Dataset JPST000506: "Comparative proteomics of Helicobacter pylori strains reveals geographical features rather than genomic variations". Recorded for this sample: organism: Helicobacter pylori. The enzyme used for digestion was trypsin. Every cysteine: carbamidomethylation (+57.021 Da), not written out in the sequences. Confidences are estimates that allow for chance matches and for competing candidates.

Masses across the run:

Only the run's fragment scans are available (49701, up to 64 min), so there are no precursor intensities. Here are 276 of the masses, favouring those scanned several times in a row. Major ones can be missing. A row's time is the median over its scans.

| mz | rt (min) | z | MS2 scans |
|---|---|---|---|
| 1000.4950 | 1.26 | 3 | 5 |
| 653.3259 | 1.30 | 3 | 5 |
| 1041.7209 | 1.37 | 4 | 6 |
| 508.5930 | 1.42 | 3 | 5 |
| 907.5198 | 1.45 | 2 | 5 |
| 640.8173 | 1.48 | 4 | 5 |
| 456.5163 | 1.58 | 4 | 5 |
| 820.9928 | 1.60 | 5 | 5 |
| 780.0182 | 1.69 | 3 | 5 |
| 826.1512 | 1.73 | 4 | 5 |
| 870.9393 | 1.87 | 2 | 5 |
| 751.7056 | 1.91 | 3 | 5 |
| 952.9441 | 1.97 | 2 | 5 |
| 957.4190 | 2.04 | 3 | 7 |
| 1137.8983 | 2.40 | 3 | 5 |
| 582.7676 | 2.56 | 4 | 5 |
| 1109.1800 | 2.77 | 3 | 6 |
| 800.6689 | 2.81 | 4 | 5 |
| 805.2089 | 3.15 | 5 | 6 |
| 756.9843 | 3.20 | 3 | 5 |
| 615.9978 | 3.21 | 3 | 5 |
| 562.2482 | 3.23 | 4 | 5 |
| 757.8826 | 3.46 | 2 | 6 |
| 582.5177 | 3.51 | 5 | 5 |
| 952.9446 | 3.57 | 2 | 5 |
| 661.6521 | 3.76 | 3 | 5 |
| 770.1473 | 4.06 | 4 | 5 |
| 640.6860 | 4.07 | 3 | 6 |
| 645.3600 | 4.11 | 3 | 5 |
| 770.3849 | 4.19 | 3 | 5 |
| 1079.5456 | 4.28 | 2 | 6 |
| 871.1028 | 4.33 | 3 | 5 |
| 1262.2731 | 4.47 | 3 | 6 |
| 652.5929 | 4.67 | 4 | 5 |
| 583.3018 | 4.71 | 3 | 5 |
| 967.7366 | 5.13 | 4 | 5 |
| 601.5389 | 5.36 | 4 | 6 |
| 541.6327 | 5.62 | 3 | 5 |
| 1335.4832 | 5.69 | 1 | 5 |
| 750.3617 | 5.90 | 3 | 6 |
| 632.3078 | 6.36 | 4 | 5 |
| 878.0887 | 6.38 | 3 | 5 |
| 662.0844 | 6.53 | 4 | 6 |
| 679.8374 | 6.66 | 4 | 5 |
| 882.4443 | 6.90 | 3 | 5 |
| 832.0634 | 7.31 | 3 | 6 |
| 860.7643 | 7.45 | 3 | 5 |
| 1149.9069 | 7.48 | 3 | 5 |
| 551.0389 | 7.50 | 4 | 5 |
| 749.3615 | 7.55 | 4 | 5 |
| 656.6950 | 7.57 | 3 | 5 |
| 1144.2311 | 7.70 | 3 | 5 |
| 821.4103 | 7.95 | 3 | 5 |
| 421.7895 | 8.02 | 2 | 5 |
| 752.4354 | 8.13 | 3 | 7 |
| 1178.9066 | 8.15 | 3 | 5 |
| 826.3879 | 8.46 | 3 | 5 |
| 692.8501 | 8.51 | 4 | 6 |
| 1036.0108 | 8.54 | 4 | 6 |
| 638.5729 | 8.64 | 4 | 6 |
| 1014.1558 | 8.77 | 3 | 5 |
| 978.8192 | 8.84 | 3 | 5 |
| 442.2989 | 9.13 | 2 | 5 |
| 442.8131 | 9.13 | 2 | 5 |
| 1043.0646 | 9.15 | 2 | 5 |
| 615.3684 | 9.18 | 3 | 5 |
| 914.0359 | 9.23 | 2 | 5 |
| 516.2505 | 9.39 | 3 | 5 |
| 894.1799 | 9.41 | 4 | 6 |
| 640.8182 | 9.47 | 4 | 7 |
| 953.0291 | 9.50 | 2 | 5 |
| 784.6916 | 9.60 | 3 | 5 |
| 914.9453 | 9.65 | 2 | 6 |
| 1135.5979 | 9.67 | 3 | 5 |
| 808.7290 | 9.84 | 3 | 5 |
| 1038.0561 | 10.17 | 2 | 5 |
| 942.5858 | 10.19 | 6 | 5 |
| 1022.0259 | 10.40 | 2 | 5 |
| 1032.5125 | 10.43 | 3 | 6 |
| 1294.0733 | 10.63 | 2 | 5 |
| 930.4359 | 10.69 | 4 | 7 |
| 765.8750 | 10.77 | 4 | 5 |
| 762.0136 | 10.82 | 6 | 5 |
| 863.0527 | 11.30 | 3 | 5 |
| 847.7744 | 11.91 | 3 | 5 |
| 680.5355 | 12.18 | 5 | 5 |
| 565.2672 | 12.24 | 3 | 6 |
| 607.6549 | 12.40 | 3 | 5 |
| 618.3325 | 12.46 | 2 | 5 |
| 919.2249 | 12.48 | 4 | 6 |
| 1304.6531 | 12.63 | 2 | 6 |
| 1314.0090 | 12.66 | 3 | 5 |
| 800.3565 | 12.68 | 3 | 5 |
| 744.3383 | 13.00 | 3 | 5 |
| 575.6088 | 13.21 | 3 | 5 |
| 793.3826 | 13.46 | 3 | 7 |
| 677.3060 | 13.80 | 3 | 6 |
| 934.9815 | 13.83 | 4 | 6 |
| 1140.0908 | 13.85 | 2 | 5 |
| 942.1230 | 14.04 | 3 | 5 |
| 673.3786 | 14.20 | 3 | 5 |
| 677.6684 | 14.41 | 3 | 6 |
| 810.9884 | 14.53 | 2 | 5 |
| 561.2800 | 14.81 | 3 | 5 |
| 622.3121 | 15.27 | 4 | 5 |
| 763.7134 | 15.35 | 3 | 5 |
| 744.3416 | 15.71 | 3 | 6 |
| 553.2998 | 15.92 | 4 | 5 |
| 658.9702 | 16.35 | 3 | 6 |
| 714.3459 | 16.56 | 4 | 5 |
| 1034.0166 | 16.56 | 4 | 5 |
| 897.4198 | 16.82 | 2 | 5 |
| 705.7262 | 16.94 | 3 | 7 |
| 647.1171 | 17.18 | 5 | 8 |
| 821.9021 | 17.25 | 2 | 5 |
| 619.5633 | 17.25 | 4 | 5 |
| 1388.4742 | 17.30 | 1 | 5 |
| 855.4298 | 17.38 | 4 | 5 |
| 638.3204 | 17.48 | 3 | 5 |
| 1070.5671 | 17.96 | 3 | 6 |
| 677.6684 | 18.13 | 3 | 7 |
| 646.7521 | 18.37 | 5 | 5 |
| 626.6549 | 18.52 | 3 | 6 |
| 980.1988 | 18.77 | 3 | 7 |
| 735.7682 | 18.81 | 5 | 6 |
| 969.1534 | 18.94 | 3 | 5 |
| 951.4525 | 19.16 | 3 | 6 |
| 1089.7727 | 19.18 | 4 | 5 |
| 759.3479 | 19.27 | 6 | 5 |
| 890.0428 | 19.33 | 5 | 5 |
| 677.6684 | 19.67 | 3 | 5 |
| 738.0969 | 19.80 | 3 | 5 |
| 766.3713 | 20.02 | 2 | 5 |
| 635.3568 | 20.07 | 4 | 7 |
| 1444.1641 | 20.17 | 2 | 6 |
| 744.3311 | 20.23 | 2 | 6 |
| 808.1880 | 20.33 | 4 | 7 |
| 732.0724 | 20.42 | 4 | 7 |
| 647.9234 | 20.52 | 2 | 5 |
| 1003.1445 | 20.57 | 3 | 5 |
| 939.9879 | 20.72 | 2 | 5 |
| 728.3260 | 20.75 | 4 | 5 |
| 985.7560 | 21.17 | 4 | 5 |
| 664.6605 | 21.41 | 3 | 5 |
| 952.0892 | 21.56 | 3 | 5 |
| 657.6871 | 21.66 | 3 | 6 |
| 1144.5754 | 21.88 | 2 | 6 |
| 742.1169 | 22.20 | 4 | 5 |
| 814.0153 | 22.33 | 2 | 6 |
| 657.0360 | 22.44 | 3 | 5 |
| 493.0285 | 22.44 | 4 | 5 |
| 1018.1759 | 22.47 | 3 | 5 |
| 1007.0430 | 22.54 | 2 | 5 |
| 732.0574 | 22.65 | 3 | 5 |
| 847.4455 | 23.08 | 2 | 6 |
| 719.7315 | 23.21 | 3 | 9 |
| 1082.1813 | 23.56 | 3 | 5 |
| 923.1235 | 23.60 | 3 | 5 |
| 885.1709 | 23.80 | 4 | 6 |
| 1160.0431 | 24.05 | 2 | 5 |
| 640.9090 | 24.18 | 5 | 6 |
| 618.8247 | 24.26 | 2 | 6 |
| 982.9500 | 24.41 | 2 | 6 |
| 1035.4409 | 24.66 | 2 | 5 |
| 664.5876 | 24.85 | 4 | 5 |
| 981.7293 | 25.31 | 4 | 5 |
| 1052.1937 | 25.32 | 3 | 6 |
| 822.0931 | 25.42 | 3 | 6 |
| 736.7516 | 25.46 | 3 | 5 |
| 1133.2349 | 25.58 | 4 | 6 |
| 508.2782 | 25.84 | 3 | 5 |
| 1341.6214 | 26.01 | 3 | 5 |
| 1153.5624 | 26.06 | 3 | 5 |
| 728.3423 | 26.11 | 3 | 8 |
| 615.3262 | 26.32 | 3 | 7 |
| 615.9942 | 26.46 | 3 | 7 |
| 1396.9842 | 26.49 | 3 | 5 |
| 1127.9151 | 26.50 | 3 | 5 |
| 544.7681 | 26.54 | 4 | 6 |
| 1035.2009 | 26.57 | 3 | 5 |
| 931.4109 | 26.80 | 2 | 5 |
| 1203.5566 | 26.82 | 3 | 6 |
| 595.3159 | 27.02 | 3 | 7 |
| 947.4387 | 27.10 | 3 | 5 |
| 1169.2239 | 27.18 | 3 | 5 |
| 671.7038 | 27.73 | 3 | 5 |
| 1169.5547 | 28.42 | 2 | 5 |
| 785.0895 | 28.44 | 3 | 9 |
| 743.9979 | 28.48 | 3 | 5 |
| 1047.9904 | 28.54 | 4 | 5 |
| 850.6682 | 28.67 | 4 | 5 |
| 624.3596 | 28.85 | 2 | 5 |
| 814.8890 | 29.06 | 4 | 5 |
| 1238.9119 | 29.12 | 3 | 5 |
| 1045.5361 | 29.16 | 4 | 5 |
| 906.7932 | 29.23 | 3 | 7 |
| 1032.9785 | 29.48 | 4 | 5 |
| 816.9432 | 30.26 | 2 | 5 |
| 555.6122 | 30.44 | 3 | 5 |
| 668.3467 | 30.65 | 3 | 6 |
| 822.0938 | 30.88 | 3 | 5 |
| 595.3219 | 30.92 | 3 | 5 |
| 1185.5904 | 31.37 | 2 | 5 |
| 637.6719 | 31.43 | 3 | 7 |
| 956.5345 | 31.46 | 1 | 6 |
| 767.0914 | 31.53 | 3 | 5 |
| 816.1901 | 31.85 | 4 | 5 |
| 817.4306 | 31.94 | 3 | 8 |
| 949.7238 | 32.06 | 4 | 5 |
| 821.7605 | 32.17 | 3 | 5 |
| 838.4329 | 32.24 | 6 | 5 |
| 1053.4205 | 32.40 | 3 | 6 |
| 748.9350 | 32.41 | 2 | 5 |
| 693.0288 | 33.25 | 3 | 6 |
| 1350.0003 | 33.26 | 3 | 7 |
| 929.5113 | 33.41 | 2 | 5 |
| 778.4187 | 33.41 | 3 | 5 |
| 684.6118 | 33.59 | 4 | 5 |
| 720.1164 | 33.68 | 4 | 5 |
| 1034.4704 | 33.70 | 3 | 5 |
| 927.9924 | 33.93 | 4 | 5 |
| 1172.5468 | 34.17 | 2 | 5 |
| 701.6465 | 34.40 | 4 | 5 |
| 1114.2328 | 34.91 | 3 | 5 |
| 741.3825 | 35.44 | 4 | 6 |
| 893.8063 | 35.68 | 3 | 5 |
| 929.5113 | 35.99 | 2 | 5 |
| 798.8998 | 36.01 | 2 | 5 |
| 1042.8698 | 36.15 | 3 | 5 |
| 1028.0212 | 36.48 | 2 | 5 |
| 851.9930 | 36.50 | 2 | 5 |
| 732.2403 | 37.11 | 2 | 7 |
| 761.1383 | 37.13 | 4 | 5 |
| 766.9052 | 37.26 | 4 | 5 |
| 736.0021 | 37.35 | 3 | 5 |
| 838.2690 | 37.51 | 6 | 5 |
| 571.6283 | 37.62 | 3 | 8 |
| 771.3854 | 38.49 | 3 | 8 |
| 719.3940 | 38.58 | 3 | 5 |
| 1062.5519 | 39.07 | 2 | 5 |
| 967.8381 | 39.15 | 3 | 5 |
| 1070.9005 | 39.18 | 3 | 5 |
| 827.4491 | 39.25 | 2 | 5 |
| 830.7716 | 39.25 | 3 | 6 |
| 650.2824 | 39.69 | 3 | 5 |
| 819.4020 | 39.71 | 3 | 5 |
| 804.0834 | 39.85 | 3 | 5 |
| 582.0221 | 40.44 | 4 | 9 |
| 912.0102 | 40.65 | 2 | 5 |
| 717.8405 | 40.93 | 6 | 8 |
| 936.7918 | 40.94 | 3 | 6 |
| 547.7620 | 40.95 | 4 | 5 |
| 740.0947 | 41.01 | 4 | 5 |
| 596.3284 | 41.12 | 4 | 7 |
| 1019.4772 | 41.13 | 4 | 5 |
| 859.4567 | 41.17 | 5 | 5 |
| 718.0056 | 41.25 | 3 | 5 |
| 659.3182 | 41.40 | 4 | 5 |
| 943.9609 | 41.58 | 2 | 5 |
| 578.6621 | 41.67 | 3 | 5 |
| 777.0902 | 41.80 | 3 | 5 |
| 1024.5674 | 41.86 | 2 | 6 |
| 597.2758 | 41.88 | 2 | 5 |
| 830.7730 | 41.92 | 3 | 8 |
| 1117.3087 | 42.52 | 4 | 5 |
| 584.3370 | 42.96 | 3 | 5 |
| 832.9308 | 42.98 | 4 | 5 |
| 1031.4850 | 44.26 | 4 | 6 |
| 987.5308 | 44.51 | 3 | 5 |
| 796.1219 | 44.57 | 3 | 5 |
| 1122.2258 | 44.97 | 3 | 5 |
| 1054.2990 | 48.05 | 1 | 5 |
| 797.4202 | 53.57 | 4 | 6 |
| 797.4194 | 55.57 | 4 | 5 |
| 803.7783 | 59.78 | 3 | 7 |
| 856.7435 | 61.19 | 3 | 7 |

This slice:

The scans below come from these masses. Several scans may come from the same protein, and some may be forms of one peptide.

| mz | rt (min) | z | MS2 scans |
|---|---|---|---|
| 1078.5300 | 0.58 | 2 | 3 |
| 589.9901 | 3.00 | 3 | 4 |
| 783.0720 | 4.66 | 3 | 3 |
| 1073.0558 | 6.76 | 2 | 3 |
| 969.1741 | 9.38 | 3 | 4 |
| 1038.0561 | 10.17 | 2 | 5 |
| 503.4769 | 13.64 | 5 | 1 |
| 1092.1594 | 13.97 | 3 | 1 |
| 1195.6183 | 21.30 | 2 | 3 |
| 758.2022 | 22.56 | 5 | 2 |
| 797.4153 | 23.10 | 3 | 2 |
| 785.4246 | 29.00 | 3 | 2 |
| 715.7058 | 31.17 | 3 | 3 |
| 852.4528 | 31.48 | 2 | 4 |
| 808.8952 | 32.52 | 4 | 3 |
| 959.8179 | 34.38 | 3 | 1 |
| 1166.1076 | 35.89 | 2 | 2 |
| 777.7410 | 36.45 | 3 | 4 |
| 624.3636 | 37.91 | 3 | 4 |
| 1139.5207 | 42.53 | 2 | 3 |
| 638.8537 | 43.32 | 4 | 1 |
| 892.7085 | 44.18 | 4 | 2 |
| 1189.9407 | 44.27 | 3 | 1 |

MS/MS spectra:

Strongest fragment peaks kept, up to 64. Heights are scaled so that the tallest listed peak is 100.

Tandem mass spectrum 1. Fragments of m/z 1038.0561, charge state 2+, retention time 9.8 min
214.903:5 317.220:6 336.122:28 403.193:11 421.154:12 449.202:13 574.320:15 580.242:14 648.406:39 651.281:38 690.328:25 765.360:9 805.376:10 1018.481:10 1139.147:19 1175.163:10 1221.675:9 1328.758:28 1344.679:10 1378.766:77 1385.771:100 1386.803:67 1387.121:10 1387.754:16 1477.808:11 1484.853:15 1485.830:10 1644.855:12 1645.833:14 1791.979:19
Annotation:
317.220  y3
574.320  y6
1328.758  y13
1385.771  y14
1484.853  y15
690.328  b6
421.154  int. PCY
First choice: LGPCYVGPFGLLQVAADGIK
Confidence: highly likely
From: NADH-quinone oxidoreductase subunit H (nuoH, O25857)

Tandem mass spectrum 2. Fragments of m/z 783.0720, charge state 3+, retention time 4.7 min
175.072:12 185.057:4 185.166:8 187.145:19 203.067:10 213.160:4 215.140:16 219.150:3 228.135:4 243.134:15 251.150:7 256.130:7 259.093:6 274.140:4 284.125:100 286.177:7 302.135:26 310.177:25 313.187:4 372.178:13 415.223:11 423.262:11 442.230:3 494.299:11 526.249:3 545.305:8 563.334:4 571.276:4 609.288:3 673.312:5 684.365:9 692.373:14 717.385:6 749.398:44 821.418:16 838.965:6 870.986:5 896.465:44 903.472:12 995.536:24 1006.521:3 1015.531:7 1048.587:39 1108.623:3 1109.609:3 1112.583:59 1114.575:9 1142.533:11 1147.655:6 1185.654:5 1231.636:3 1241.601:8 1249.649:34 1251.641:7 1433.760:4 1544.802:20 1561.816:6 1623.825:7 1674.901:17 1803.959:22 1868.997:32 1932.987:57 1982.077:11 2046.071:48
Annotation:
310.177  y2
423.262  y3
494.299  y4
1015.531  y8
1112.583  y9
1249.649  y10
1433.760  y12
717.385  y12 2+
1561.816  y13
1674.901  y14
1803.959  y15
1932.987  y16
2046.071  y17
203.067  b2
302.135  b3
415.223  b4
673.312  b6
1048.587  y9-CH4SO
1544.802  y13-NH3
1868.997  y16-CH4SO
1982.077  y17-CH4SO
185.057  b2-H2O
284.125  b3-H2O
526.249  b5-H2O
175.072  a2
274.140  a3
185.166  int. VL-CO
213.160  int. VL
215.140  int. LE-CO
243.134  int. LE
251.150  int. LH
259.093  int. EE
313.187  int. LQA
372.178  int. LEE
442.230  int. ELQA
First choice: DSVLEELQALHPNM(+15.99)LFALYK
Confidence: almost certain
From: Restriction endonuclease (B0X41_02130, A0AB36KDR6)

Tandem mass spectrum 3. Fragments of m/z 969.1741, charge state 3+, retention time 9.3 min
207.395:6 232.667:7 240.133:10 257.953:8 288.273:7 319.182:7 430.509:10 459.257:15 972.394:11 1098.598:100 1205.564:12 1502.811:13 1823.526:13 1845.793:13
Annotation:
1098.598  y9
First choice: NIAMHAAAMKPQVLDSKDFSLDFVKK via the M+1 peak
Confidence: about even
Other candidates: N(+0.98)IAMHAAAMKPQVLDSKDFSLDFVKK - less likely
Deamidation and a 13C precursor both add about 1 Da.
From: a variant or close relative of Elongation factor Ts (tsf, P55975), if the peptide is right

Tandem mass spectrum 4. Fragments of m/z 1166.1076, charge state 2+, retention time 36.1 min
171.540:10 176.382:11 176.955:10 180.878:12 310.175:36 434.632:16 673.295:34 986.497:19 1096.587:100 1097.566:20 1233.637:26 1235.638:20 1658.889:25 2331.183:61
Compared with scan 2, the neutral mass is about 15.99 Da lighter. Shared peaks include that scan's y2. Shifted by that mass: that scan's y9 to 1096.587, y10 to 1233.637, y14 to 1658.889.
Annotation:
310.175  y2
1096.587  y9
1233.637  y10
1658.889  y14
673.295  b6
1235.638  b11
2331.183  parent
First choice: DSVLEELQALHPNMLFALYK
Confidence: about even
From: Restriction endonuclease (B0X41_02130, A0AB36KDR6), if the peptide is right

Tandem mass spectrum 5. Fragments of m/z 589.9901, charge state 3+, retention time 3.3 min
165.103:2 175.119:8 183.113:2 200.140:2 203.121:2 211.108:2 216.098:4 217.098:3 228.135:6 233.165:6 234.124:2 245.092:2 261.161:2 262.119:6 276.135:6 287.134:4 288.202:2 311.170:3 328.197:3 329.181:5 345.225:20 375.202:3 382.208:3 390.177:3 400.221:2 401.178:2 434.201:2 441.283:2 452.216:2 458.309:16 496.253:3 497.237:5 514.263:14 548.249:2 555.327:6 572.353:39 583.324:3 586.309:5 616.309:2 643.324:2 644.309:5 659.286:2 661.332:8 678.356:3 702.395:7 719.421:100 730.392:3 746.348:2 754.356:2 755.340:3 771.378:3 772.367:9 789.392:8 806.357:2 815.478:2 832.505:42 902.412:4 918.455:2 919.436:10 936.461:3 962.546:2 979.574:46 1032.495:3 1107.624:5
Annotation:
175.119  y1
288.202  y2
345.225  y3
458.309  y4
572.353  y5
719.421  y6
832.505  y7
979.574  y8
1107.624  y9
228.135  b2
329.181  b3
400.221  b4
514.263  b5
661.332  b6
789.392  b7
936.461  b8
328.197  y3-NH3
441.283  y4-NH3
555.327  y5-NH3
702.395  y6-NH3
815.478  y7-NH3
962.546  y8-NH3
211.108  b2-NH3
311.170  b3-H2O
382.208  b4-H2O
496.253  b5-H2O
497.237  b5-NH3
643.324  b6-H2O
644.309  b6-NH3
771.378  b7-H2O
772.367  b7-NH3
918.455  b8-H2O
919.436  b8-NH3
200.140  a2
216.098  int. NT
233.165  int. FL-CO
234.124  int. NF-CO
261.161  int. FL
262.119  int. NF
276.135  int. FQ
287.134  int. NTA
375.202  int. LFN
390.177  int. NFQ
401.178  int. NTAN
434.201  int. TANF
First choice: INTANFQFLFNLGLR
Confidence: almost certain
From: Adhesin-binding fucosylated histo-blood group antigen (babB, Q7WV71)

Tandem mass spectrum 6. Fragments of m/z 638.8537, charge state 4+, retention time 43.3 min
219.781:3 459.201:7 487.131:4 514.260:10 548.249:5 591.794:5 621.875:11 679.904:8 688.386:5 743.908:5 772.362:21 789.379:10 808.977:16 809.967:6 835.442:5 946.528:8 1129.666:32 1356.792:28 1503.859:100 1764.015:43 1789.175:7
Compared with scan 5, this peptide measures about 784.44 Da heavier. Shared peaks include scan 5's b5 and b7. Moved by the same mass: that scan's y3 to 1129.666 (y10 here), y5 to 1356.792 (y12 here), y6 to 1503.859 (y13 here), y8 to 1764.015 (y15 here).
Annotation:
1129.666  y10
621.875  y11 2+
1356.792  y12
1503.859  y13
808.977  y14 2+
1764.015  y15
946.528  y16 2+
514.260  b5
789.379  b7
743.908  y13-NH3 2+
772.362  b7-NH3
First choice: INTANFQFLFNLGLRMNLARAK
Confidence: highly likely
From: Adhesin-binding fucosylated histo-blood group antigen (babB, Q7WV71)

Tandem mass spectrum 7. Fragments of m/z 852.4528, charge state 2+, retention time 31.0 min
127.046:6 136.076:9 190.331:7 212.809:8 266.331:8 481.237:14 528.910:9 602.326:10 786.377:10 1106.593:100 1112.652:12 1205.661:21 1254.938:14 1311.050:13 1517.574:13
Annotation:
602.326  y5
1106.593  y9
1205.661  y10
481.237  b5-H2O
136.076  Imm-Y
First choice: ELANAVIDYLLENAR
Confidence: about even
From: DUF262 domain-containing protein (F7218_07475, A0A7K1P1V9), if the peptide is right

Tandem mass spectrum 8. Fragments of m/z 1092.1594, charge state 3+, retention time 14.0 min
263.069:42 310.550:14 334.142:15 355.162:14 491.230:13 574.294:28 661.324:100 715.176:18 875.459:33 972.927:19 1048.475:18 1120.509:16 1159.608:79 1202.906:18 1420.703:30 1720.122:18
Annotation:
574.294  y5
661.324  y6
875.459  y8
1159.608  y11
1420.703  y13
263.069  b2
355.162  b4-CH4SO
334.142  a3
First choice: DM(+15.99)VGDYFTFEQDYLNNFGNLTLSGQNQK
Confidence: about even
From: DUF262 domain-containing protein (F7218_07475, A0A7K1P1V9), if the peptide is right

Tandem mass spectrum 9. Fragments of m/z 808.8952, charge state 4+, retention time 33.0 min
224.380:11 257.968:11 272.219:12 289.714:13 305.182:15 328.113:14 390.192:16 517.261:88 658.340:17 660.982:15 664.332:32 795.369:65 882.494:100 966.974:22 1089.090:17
Annotation:
305.182  y3
517.261  y5
664.332  y6
795.369  y7
966.974  y18 2+
882.494  b8
328.113  int. PDD
First choice: TLLKPDDVM(+15.99)DGVASMIHEVGIEAMFPDGTK
Confidence: about even
Other candidates: TLLKPDDVMDGVASM(+15.99)IHEVGIEAMFPDGTK - less likely
Positional isomers that this scan does not fully resolve.
From: Urease subunit alpha (ureA, Q9ZMZ4), if the peptide is right

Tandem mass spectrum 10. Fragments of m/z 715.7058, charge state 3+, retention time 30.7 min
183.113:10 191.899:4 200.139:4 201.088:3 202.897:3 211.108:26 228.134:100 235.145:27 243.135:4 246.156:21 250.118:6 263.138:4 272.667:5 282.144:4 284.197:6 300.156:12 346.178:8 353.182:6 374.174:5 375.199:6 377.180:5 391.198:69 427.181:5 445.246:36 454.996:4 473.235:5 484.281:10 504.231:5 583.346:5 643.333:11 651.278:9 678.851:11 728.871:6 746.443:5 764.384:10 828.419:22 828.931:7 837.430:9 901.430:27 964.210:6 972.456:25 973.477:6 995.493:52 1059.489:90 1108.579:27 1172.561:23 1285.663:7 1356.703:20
Annotation:
246.156  y2
375.199  y3
651.278  y5
972.456  y8
1059.489  y9
1285.663  y11
643.333  y11 2+
1356.703  y12
678.851  y12 2+
828.419  y15 2+
228.134  b2
391.198  b3
995.493  y9-CH4SO
1108.579  y10-CH4SO
211.108  b2-NH3
374.174  b3-NH3
473.235  b4-NH3
200.139  a2
201.088  int. EA
235.145  int. YV-CO
263.138  int. YV
282.144  int. VEA-H2O
284.197  int. VAL
300.156  int. VEA
377.180  int. NYV
First choice: LNYVEAVALISAHIM(+15.99)EEAR
Confidence: almost certain
From: Urease subunit alpha (ureA, Q9ZMZ4)

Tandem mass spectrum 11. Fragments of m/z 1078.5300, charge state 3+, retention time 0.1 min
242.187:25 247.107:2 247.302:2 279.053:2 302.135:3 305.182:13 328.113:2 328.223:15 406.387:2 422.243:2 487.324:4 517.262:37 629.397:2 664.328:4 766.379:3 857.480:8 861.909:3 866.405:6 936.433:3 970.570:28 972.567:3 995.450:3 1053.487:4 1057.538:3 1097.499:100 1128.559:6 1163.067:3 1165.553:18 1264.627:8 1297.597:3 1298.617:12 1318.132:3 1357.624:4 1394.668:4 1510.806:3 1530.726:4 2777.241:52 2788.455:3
Annotation:
305.182  y3
517.262  y5
664.328  y6
866.405  y8
995.450  y9
1165.553  y11
1264.627  y12
1530.726  y14
2777.241  y26
328.223  b3
1128.559  b10
242.187  int. LK
328.113  int. PDD
First choice: TLLKPDDVMDGVASM(+15.99)IHEVGIEAMFPDGTK via the M+1 peak
Confidence: about even
Other candidates: TLLKPNDVM(+15.99)DGVASMIHEVGIEAMFPDGTK via the M+2 peak - less likely; TLLKPNDVMDGVASM(+15.99)IHEVGIEAMFPDGTK via the M+2 peak - less likely
From: Urease subunit alpha (ureA, Q9ZMZ4), if the peptide is right

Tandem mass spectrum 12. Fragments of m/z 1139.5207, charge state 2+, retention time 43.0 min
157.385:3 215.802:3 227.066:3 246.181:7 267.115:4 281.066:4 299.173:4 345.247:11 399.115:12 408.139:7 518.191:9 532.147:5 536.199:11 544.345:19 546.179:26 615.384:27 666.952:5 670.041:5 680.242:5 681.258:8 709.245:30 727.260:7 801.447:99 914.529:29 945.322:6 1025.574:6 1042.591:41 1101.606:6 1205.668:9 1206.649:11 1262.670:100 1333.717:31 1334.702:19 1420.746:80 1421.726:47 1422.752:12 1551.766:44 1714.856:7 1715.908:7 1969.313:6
Annotation:
246.181  y2
345.247  y3
544.345  y5
615.384  y6
801.447  y8
914.529  y9
1042.591  y10
1205.668  y11
1262.670  y12
1333.717  y13
1420.746  y14
1551.766  y15
1714.856  y16
727.260  b6
945.322  b8
1025.574  y10-NH3
227.066  b2-H2O
399.115  b4-H2O
546.179  b5-H2O
709.245  b6-H2O
299.173  int. QIG
First choice: EDDGFYMSAGYQIGEAAQVVK
Confidence: almost certain
From: Adhesin-binding fucosylated histo-blood group antigen (babB, Q7WV71)

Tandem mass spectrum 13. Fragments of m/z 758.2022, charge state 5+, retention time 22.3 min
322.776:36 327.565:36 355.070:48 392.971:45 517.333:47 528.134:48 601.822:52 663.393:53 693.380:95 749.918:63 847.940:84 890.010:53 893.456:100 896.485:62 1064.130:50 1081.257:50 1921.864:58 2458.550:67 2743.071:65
Annotation:
663.393  y5
893.456  y7
693.380  b12 2+
749.918  b13 2+
890.010  b16-NH3 2+
First choice: RLRPSSFEDIIAIIALGRPGPMESGMVDDFVNRK
Confidence: about even
From: DNA polymerase III subunit alpha (dnaE, Q9ZJF9), if the peptide is right

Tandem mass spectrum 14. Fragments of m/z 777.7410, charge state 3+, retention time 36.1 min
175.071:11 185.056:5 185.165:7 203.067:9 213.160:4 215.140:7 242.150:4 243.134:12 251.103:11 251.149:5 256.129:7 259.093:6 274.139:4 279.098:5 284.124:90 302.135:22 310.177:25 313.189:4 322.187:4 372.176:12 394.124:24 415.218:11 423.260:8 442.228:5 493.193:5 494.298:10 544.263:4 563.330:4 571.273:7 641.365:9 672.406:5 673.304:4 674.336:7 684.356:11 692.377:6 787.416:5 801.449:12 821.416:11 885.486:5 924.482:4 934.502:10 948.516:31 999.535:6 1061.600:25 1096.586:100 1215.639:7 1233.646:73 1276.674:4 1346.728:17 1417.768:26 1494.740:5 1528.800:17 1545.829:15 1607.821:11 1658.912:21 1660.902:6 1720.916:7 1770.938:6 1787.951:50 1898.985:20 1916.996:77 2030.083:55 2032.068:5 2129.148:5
Against scan 2, this peptide measures about 15.99 Da lighter. The peaks in common include scan 2's b2, b3, b4, b6, y2, y3 and y4. Moved by the same mass: that scan's y8 to 999.535, y9 to 1096.586, y10 to 1233.646, y12 to 1417.768, y13 to 1545.829.
Annotation:
310.177  y2
423.260  y3
494.298  y4
641.365  y5
885.486  y7
999.535  y8
1096.586  y9
1233.646  y10
1346.728  y11
1417.768  y12
1545.829  y13
1658.912  y14
1787.951  y15
1916.996  y16
2030.083  y17
2129.148  y18
203.067  b2
302.135  b3
415.218  b4
544.263  b5
673.304  b6
1528.800  y13-NH3
1770.938  y15-NH3
1898.985  y16-H2O
185.056  b2-H2O
284.124  b3-H2O
175.071  a2
274.139  a3
185.165  int. VL-CO
213.160  int. VL
215.140  int. LE-CO
242.150  int. LQ
243.134  int. LE
251.149  int. LH
259.093  int. EE
313.189  int. LQA
322.187  int. ALH
372.176  int. LEE
442.228  int. ELQA
674.336  int. PNMLFA
First choice: DSVLEELQALHPNMLFALYK
Confidence: almost certain
From: Restriction endonuclease (B0X41_02130, A0AB36KDR6)
Looks chimeric with: DYDVLFEEAIALR/2 at m/z 777.40, with b2 279.098, b3 394.124, b4 493.193, y6 672.406, y7 801.449, y8 948.516, y9 1061.600

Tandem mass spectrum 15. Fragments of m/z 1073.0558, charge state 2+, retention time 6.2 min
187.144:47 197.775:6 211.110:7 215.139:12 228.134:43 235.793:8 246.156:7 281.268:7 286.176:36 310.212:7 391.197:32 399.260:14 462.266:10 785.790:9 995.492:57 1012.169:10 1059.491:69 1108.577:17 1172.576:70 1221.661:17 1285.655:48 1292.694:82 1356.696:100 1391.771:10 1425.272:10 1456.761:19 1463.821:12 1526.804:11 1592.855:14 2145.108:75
Same neutral mass as scan 10, in a different charge state, but 24 min earlier. The peaks in common include that scan's b2, b3, y2, y9, y11 and y12.
Annotation:
246.156  y2
1059.491  y9
1172.576  y10
1285.655  y11
1356.696  y12
1526.804  y14
228.134  b2
391.197  b3
995.492  y9-CH4SO
1108.577  y10-CH4SO
1221.661  y11-CH4SO
1292.694  y12-CH4SO
1391.771  y13-CH4SO
211.110  b2-NH3
2145.108  parent
First choice: LNYVEAVALISAHIM(+15.99)EEAR
Confidence: highly likely
From: Urease subunit alpha (ureA, Q9ZMZ4)

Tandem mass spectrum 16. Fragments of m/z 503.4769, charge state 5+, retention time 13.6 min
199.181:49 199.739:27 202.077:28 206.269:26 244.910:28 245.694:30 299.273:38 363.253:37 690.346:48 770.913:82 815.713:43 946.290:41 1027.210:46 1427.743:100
Annotation:
1427.743  y13
770.913  y14 2+
690.346  b6
First choice: LNYVEAVALISAHIMEEARAGKK
Confidence: about even
From: Urease subunit alpha (ureA, Q9ZMZ4), if the peptide is right

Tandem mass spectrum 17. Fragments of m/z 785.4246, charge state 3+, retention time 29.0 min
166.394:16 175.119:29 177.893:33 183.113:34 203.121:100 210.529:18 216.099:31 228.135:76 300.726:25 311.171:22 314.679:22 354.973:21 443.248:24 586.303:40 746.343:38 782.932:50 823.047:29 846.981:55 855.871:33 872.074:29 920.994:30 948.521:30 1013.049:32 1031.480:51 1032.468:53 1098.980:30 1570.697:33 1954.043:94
Annotation:
175.119  y1
782.932  y13 2+
846.981  y14 2+
1954.043  y16
1013.049  y17 2+
228.135  b2
311.171  b3-H2O
First choice: INTANFQFLFNLGLRMNLAR via the M+1 peak
Confidence: highly likely
From: Adhesin-binding fucosylated histo-blood group antigen (babB, Q7WV71)

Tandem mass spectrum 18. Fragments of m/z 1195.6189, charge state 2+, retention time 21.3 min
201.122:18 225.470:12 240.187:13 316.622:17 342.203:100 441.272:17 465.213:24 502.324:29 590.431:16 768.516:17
Annotation:
502.324  y4
342.203  b3
441.272  b4
201.122  a2
First choice: DLIVVSNNCGVDDFGLGILLEK
Confidence: about even
From: Succinyl-CoA:3-ketoacid coenzyme A transferase subunit A (scoA, P56006), if the peptide is right

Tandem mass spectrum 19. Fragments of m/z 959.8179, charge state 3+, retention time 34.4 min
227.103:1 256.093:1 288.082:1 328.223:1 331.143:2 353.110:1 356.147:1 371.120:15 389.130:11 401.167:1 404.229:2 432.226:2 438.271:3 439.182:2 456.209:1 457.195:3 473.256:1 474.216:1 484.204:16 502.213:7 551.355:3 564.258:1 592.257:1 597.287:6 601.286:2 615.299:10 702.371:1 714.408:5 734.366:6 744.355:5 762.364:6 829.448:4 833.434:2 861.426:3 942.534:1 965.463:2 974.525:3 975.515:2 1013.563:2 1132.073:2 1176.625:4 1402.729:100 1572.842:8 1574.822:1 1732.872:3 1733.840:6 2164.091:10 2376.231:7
Annotation:
438.271  y3
551.355  y4
714.408  y5
829.448  y6
942.534  y7
1013.563  y8
1176.625  y9
1402.729  y11
1572.842  y13
1732.872  y14
2164.091  y19
1132.073  y20 2+
2376.231  y21
288.082  b3
389.130  b4
502.213  b5
615.299  b6
371.120  b4-H2O
484.204  b5-H2O
597.287  b6-H2O
474.216  a5
227.103  int. PE
328.223  int. TIL
331.143  int. GLC
First choice: DGDTILVGGFGLCGIPEYAIDYIYKK
Confidence: almost certain
From: Succinyl-CoA:3-ketoacid coenzyme A transferase subunit A (scoA, P56006)

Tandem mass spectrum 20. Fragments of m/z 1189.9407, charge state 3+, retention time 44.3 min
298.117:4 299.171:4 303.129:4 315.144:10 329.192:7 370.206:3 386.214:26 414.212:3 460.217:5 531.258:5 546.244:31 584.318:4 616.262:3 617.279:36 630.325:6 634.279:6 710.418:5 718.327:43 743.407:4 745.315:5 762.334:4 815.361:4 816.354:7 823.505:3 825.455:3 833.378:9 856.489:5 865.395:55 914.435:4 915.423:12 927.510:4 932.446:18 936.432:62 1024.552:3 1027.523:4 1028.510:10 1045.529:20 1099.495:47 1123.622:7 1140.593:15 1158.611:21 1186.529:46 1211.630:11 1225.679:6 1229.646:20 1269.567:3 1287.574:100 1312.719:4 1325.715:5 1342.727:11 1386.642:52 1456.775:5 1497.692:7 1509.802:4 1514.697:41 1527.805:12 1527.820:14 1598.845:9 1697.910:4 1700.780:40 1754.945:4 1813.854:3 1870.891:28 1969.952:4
Annotation:
329.192  y3
386.214  y4
546.244  y5
617.279  y6
718.327  y7
865.395  y8
936.432  y9
1099.495  y10
1186.529  y11
1287.574  y12
1386.642  y13
1514.697  y14
1700.780  y15
1813.854  y16
1870.891  y17
1969.952  y18
303.129  b3
634.279  b6
762.334  b7
833.378  b8
932.446  b9
1045.529  b10
1158.611  b11
1229.646  b12
1342.727  b13
1456.775  b14
1527.820  b15
1598.845  b16
1697.910  b17
1754.945  b18
1269.567  y12-H2O
745.315  b7-NH3
815.361  b8-H2O
816.354  b8-NH3
914.435  b9-H2O
915.423  b9-NH3
1027.523  b10-H2O
1028.510  b10-NH3
1140.593  b11-H2O
1211.630  b12-H2O
1325.715  b13-NH3
1509.802  b15-H2O
299.171  int. QAV
315.144  int. WQ
370.206  int. ALNA
414.212  int. WQV
460.217  int. PAYQ
531.258  int. PAYQA
630.325  int. PAYQAV
First choice: TNSPAYQAVLLALNAAVGLWQVTSYAFTACGPGR
Confidence: almost certain
From: a variant or close relative of Adhesin-binding fucosylated histo-blood group antigen (babB, Q7WV71)

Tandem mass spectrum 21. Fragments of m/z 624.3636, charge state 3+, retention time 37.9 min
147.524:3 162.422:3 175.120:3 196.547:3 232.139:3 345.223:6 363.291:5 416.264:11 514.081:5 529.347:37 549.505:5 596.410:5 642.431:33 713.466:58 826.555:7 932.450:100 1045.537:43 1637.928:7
Annotation:
175.120  y1
232.139  y2
345.223  y3
416.264  y4
529.347  y5
642.431  y6
713.466  y7
826.555  y8
932.450  b8
1045.537  b9
First choice: LRPSSFEDIIAIIALGR
Confidence: almost certain
From: DNA polymerase III subunit alpha (dnaE, Q9ZJF9)

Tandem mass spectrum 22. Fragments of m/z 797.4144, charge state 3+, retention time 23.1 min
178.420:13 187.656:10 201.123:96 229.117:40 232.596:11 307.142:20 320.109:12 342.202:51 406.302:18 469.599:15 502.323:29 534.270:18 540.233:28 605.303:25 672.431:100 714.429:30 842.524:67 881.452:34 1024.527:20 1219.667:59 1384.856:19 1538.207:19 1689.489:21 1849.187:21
Annotation:
502.323  y4
672.431  y6
842.524  y8
1219.667  y11
229.117  b2
342.202  b3
201.123  a2
First choice: DLIVVSNNCGVDDFGLGILLEK
Confidence: highly likely
From: Succinyl-CoA:3-ketoacid coenzyme A transferase subunit A (scoA, P56006)

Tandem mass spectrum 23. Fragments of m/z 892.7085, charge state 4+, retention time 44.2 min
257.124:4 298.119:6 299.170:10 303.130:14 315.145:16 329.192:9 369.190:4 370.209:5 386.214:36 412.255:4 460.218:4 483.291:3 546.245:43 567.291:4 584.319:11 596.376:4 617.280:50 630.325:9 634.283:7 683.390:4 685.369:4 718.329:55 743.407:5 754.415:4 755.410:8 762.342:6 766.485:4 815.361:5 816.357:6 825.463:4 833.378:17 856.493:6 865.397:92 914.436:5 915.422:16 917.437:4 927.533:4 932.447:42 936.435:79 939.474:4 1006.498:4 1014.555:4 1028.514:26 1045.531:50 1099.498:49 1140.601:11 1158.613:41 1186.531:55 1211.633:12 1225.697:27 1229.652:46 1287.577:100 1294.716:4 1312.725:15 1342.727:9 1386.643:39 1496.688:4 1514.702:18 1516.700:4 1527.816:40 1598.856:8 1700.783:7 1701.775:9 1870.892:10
Same neutral mass as scan 20, at another charge and at about the same time. Recurring here: that scan's y9, y10, y11, y12, y13, y14, y15 and y17.
Annotation:
329.192  y3
386.214  y4
546.245  y5
617.280  y6
718.329  y7
865.397  y8
936.435  y9
1099.498  y10
1186.531  y11
1287.577  y12
1386.643  y13
1514.702  y14
1700.783  y15
1870.892  y17
303.130  b3
634.283  b6
762.342  b7
833.378  b8
932.447  b9
1045.531  b10
1158.613  b11
1229.652  b12
1342.727  b13
1527.816  b15
1598.856  b16
369.190  y4-NH3
1496.688  y14-H2O
815.361  b8-H2O
816.357  b8-NH3
914.436  b9-H2O
915.422  b9-NH3
1140.601  b11-H2O
1211.633  b12-H2O
257.124  int. NAA
299.170  int. QAV
315.145  int. WQ
370.209  int. ALNA
412.255  int. QAVL
460.218  int. PAYQ
630.325  int. PAYQAV
1701.775  y15 M+1
First choice: TNSPAYQAVLLALNAAVGLWQVTSYAFTACGPGR
Confidence: almost certain
From: a variant or close relative of Adhesin-binding fucosylated histo-blood group antigen (babB, Q7WV71)

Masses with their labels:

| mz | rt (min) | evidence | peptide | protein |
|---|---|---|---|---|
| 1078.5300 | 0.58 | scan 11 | TLLKPDDVMDGVASM(+15.99)IHEVGIEAMFPDGTK via the M+1 peak (uncertain) | ureA, if the peptide is right |
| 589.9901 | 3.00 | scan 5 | INTANFQFLFNLGLR | babB |
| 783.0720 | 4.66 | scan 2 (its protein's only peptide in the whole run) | DSVLEELQALHPNM(+15.99)LFALYK | Restriction endonuclease (A0AB36KDR6) (rests on one peptide) |
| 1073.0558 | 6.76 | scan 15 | LNYVEAVALISAHIM(+15.99)EEAR | ureA |
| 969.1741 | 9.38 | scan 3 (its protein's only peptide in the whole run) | NIAMHAAAMKPQVLDSKDFSLDFVKK via the M+1 peak (only a guess) | a variant or close relative of tsf, if the peptide is right (rests on one peptide) |
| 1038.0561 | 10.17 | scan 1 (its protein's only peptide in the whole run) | LGPCYVGPFGLLQVAADGIK | nuoH (rests on one peptide) |
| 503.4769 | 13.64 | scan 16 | LNYVEAVALISAHIMEEARAGKK (uncertain) | ureA, if the peptide is right |
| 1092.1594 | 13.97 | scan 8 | DM(+15.99)VGDYFTFEQDYLNNFGNLTLSGQNQK (uncertain) | DUF262 domain-containing protein (A0A7K1P1V9), if the peptide is right |
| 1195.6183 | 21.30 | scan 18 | DLIVVSNNCGVDDFGLGILLEK (uncertain) | scoA, if the peptide is right |
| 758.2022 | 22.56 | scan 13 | RLRPSSFEDIIAIIALGRPGPMESGMVDDFVNRK (uncertain) | dnaE, if the peptide is right |
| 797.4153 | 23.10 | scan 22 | DLIVVSNNCGVDDFGLGILLEK | scoA |
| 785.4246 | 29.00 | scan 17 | INTANFQFLFNLGLRMNLAR via the M+1 peak | babB |
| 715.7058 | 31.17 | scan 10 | LNYVEAVALISAHIM(+15.99)EEAR | ureA |
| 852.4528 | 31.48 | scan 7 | ELANAVIDYLLENAR (uncertain) | DUF262 domain-containing protein (A0A7K1P1V9), if the peptide is right |
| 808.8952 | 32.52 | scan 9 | TLLKPDDVM(+15.99)DGVASMIHEVGIEAMFPDGTK (only a guess) | ureA, if the peptide is right |
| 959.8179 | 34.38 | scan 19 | DGDTILVGGFGLCGIPEYAIDYIYKK | scoA |
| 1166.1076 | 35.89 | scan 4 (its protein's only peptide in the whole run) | DSVLEELQALHPNMLFALYK (uncertain) | Restriction endonuclease (A0AB36KDR6), if the peptide is right (rests on one peptide) |
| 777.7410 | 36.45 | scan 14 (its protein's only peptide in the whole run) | DSVLEELQALHPNMLFALYK | Restriction endonuclease (A0AB36KDR6) (rests on one peptide) |
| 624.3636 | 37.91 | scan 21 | LRPSSFEDIIAIIALGR | dnaE |
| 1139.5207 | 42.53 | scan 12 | EDDGFYMSAGYQIGEAAQVVK | babB |
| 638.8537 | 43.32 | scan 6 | INTANFQFLFNLGLRMNLARAK | babB |
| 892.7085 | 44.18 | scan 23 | TNSPAYQAVLLALNAAVGLWQVTSYAFTACGPGR | a variant or close relative of babB |
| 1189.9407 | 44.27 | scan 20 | TNSPAYQAVLLALNAAVGLWQVTSYAFTACGPGR | a variant or close relative of babB |

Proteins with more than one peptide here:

- Scans 5, 6, 12, 17, 20 and 23: 5 peptides of Adhesin-binding fucosylated histo-blood group antigen (babB, Q7WV71) or of its close relatives.
- Scans 19 and 22: 2 peptides of Succinyl-CoA:3-ketoacid coenzyme A transferase subunit A (scoA, P56006). These scans cover residues 17-42 and 46-67 of its 232 residues. Scan 18 may belong here too.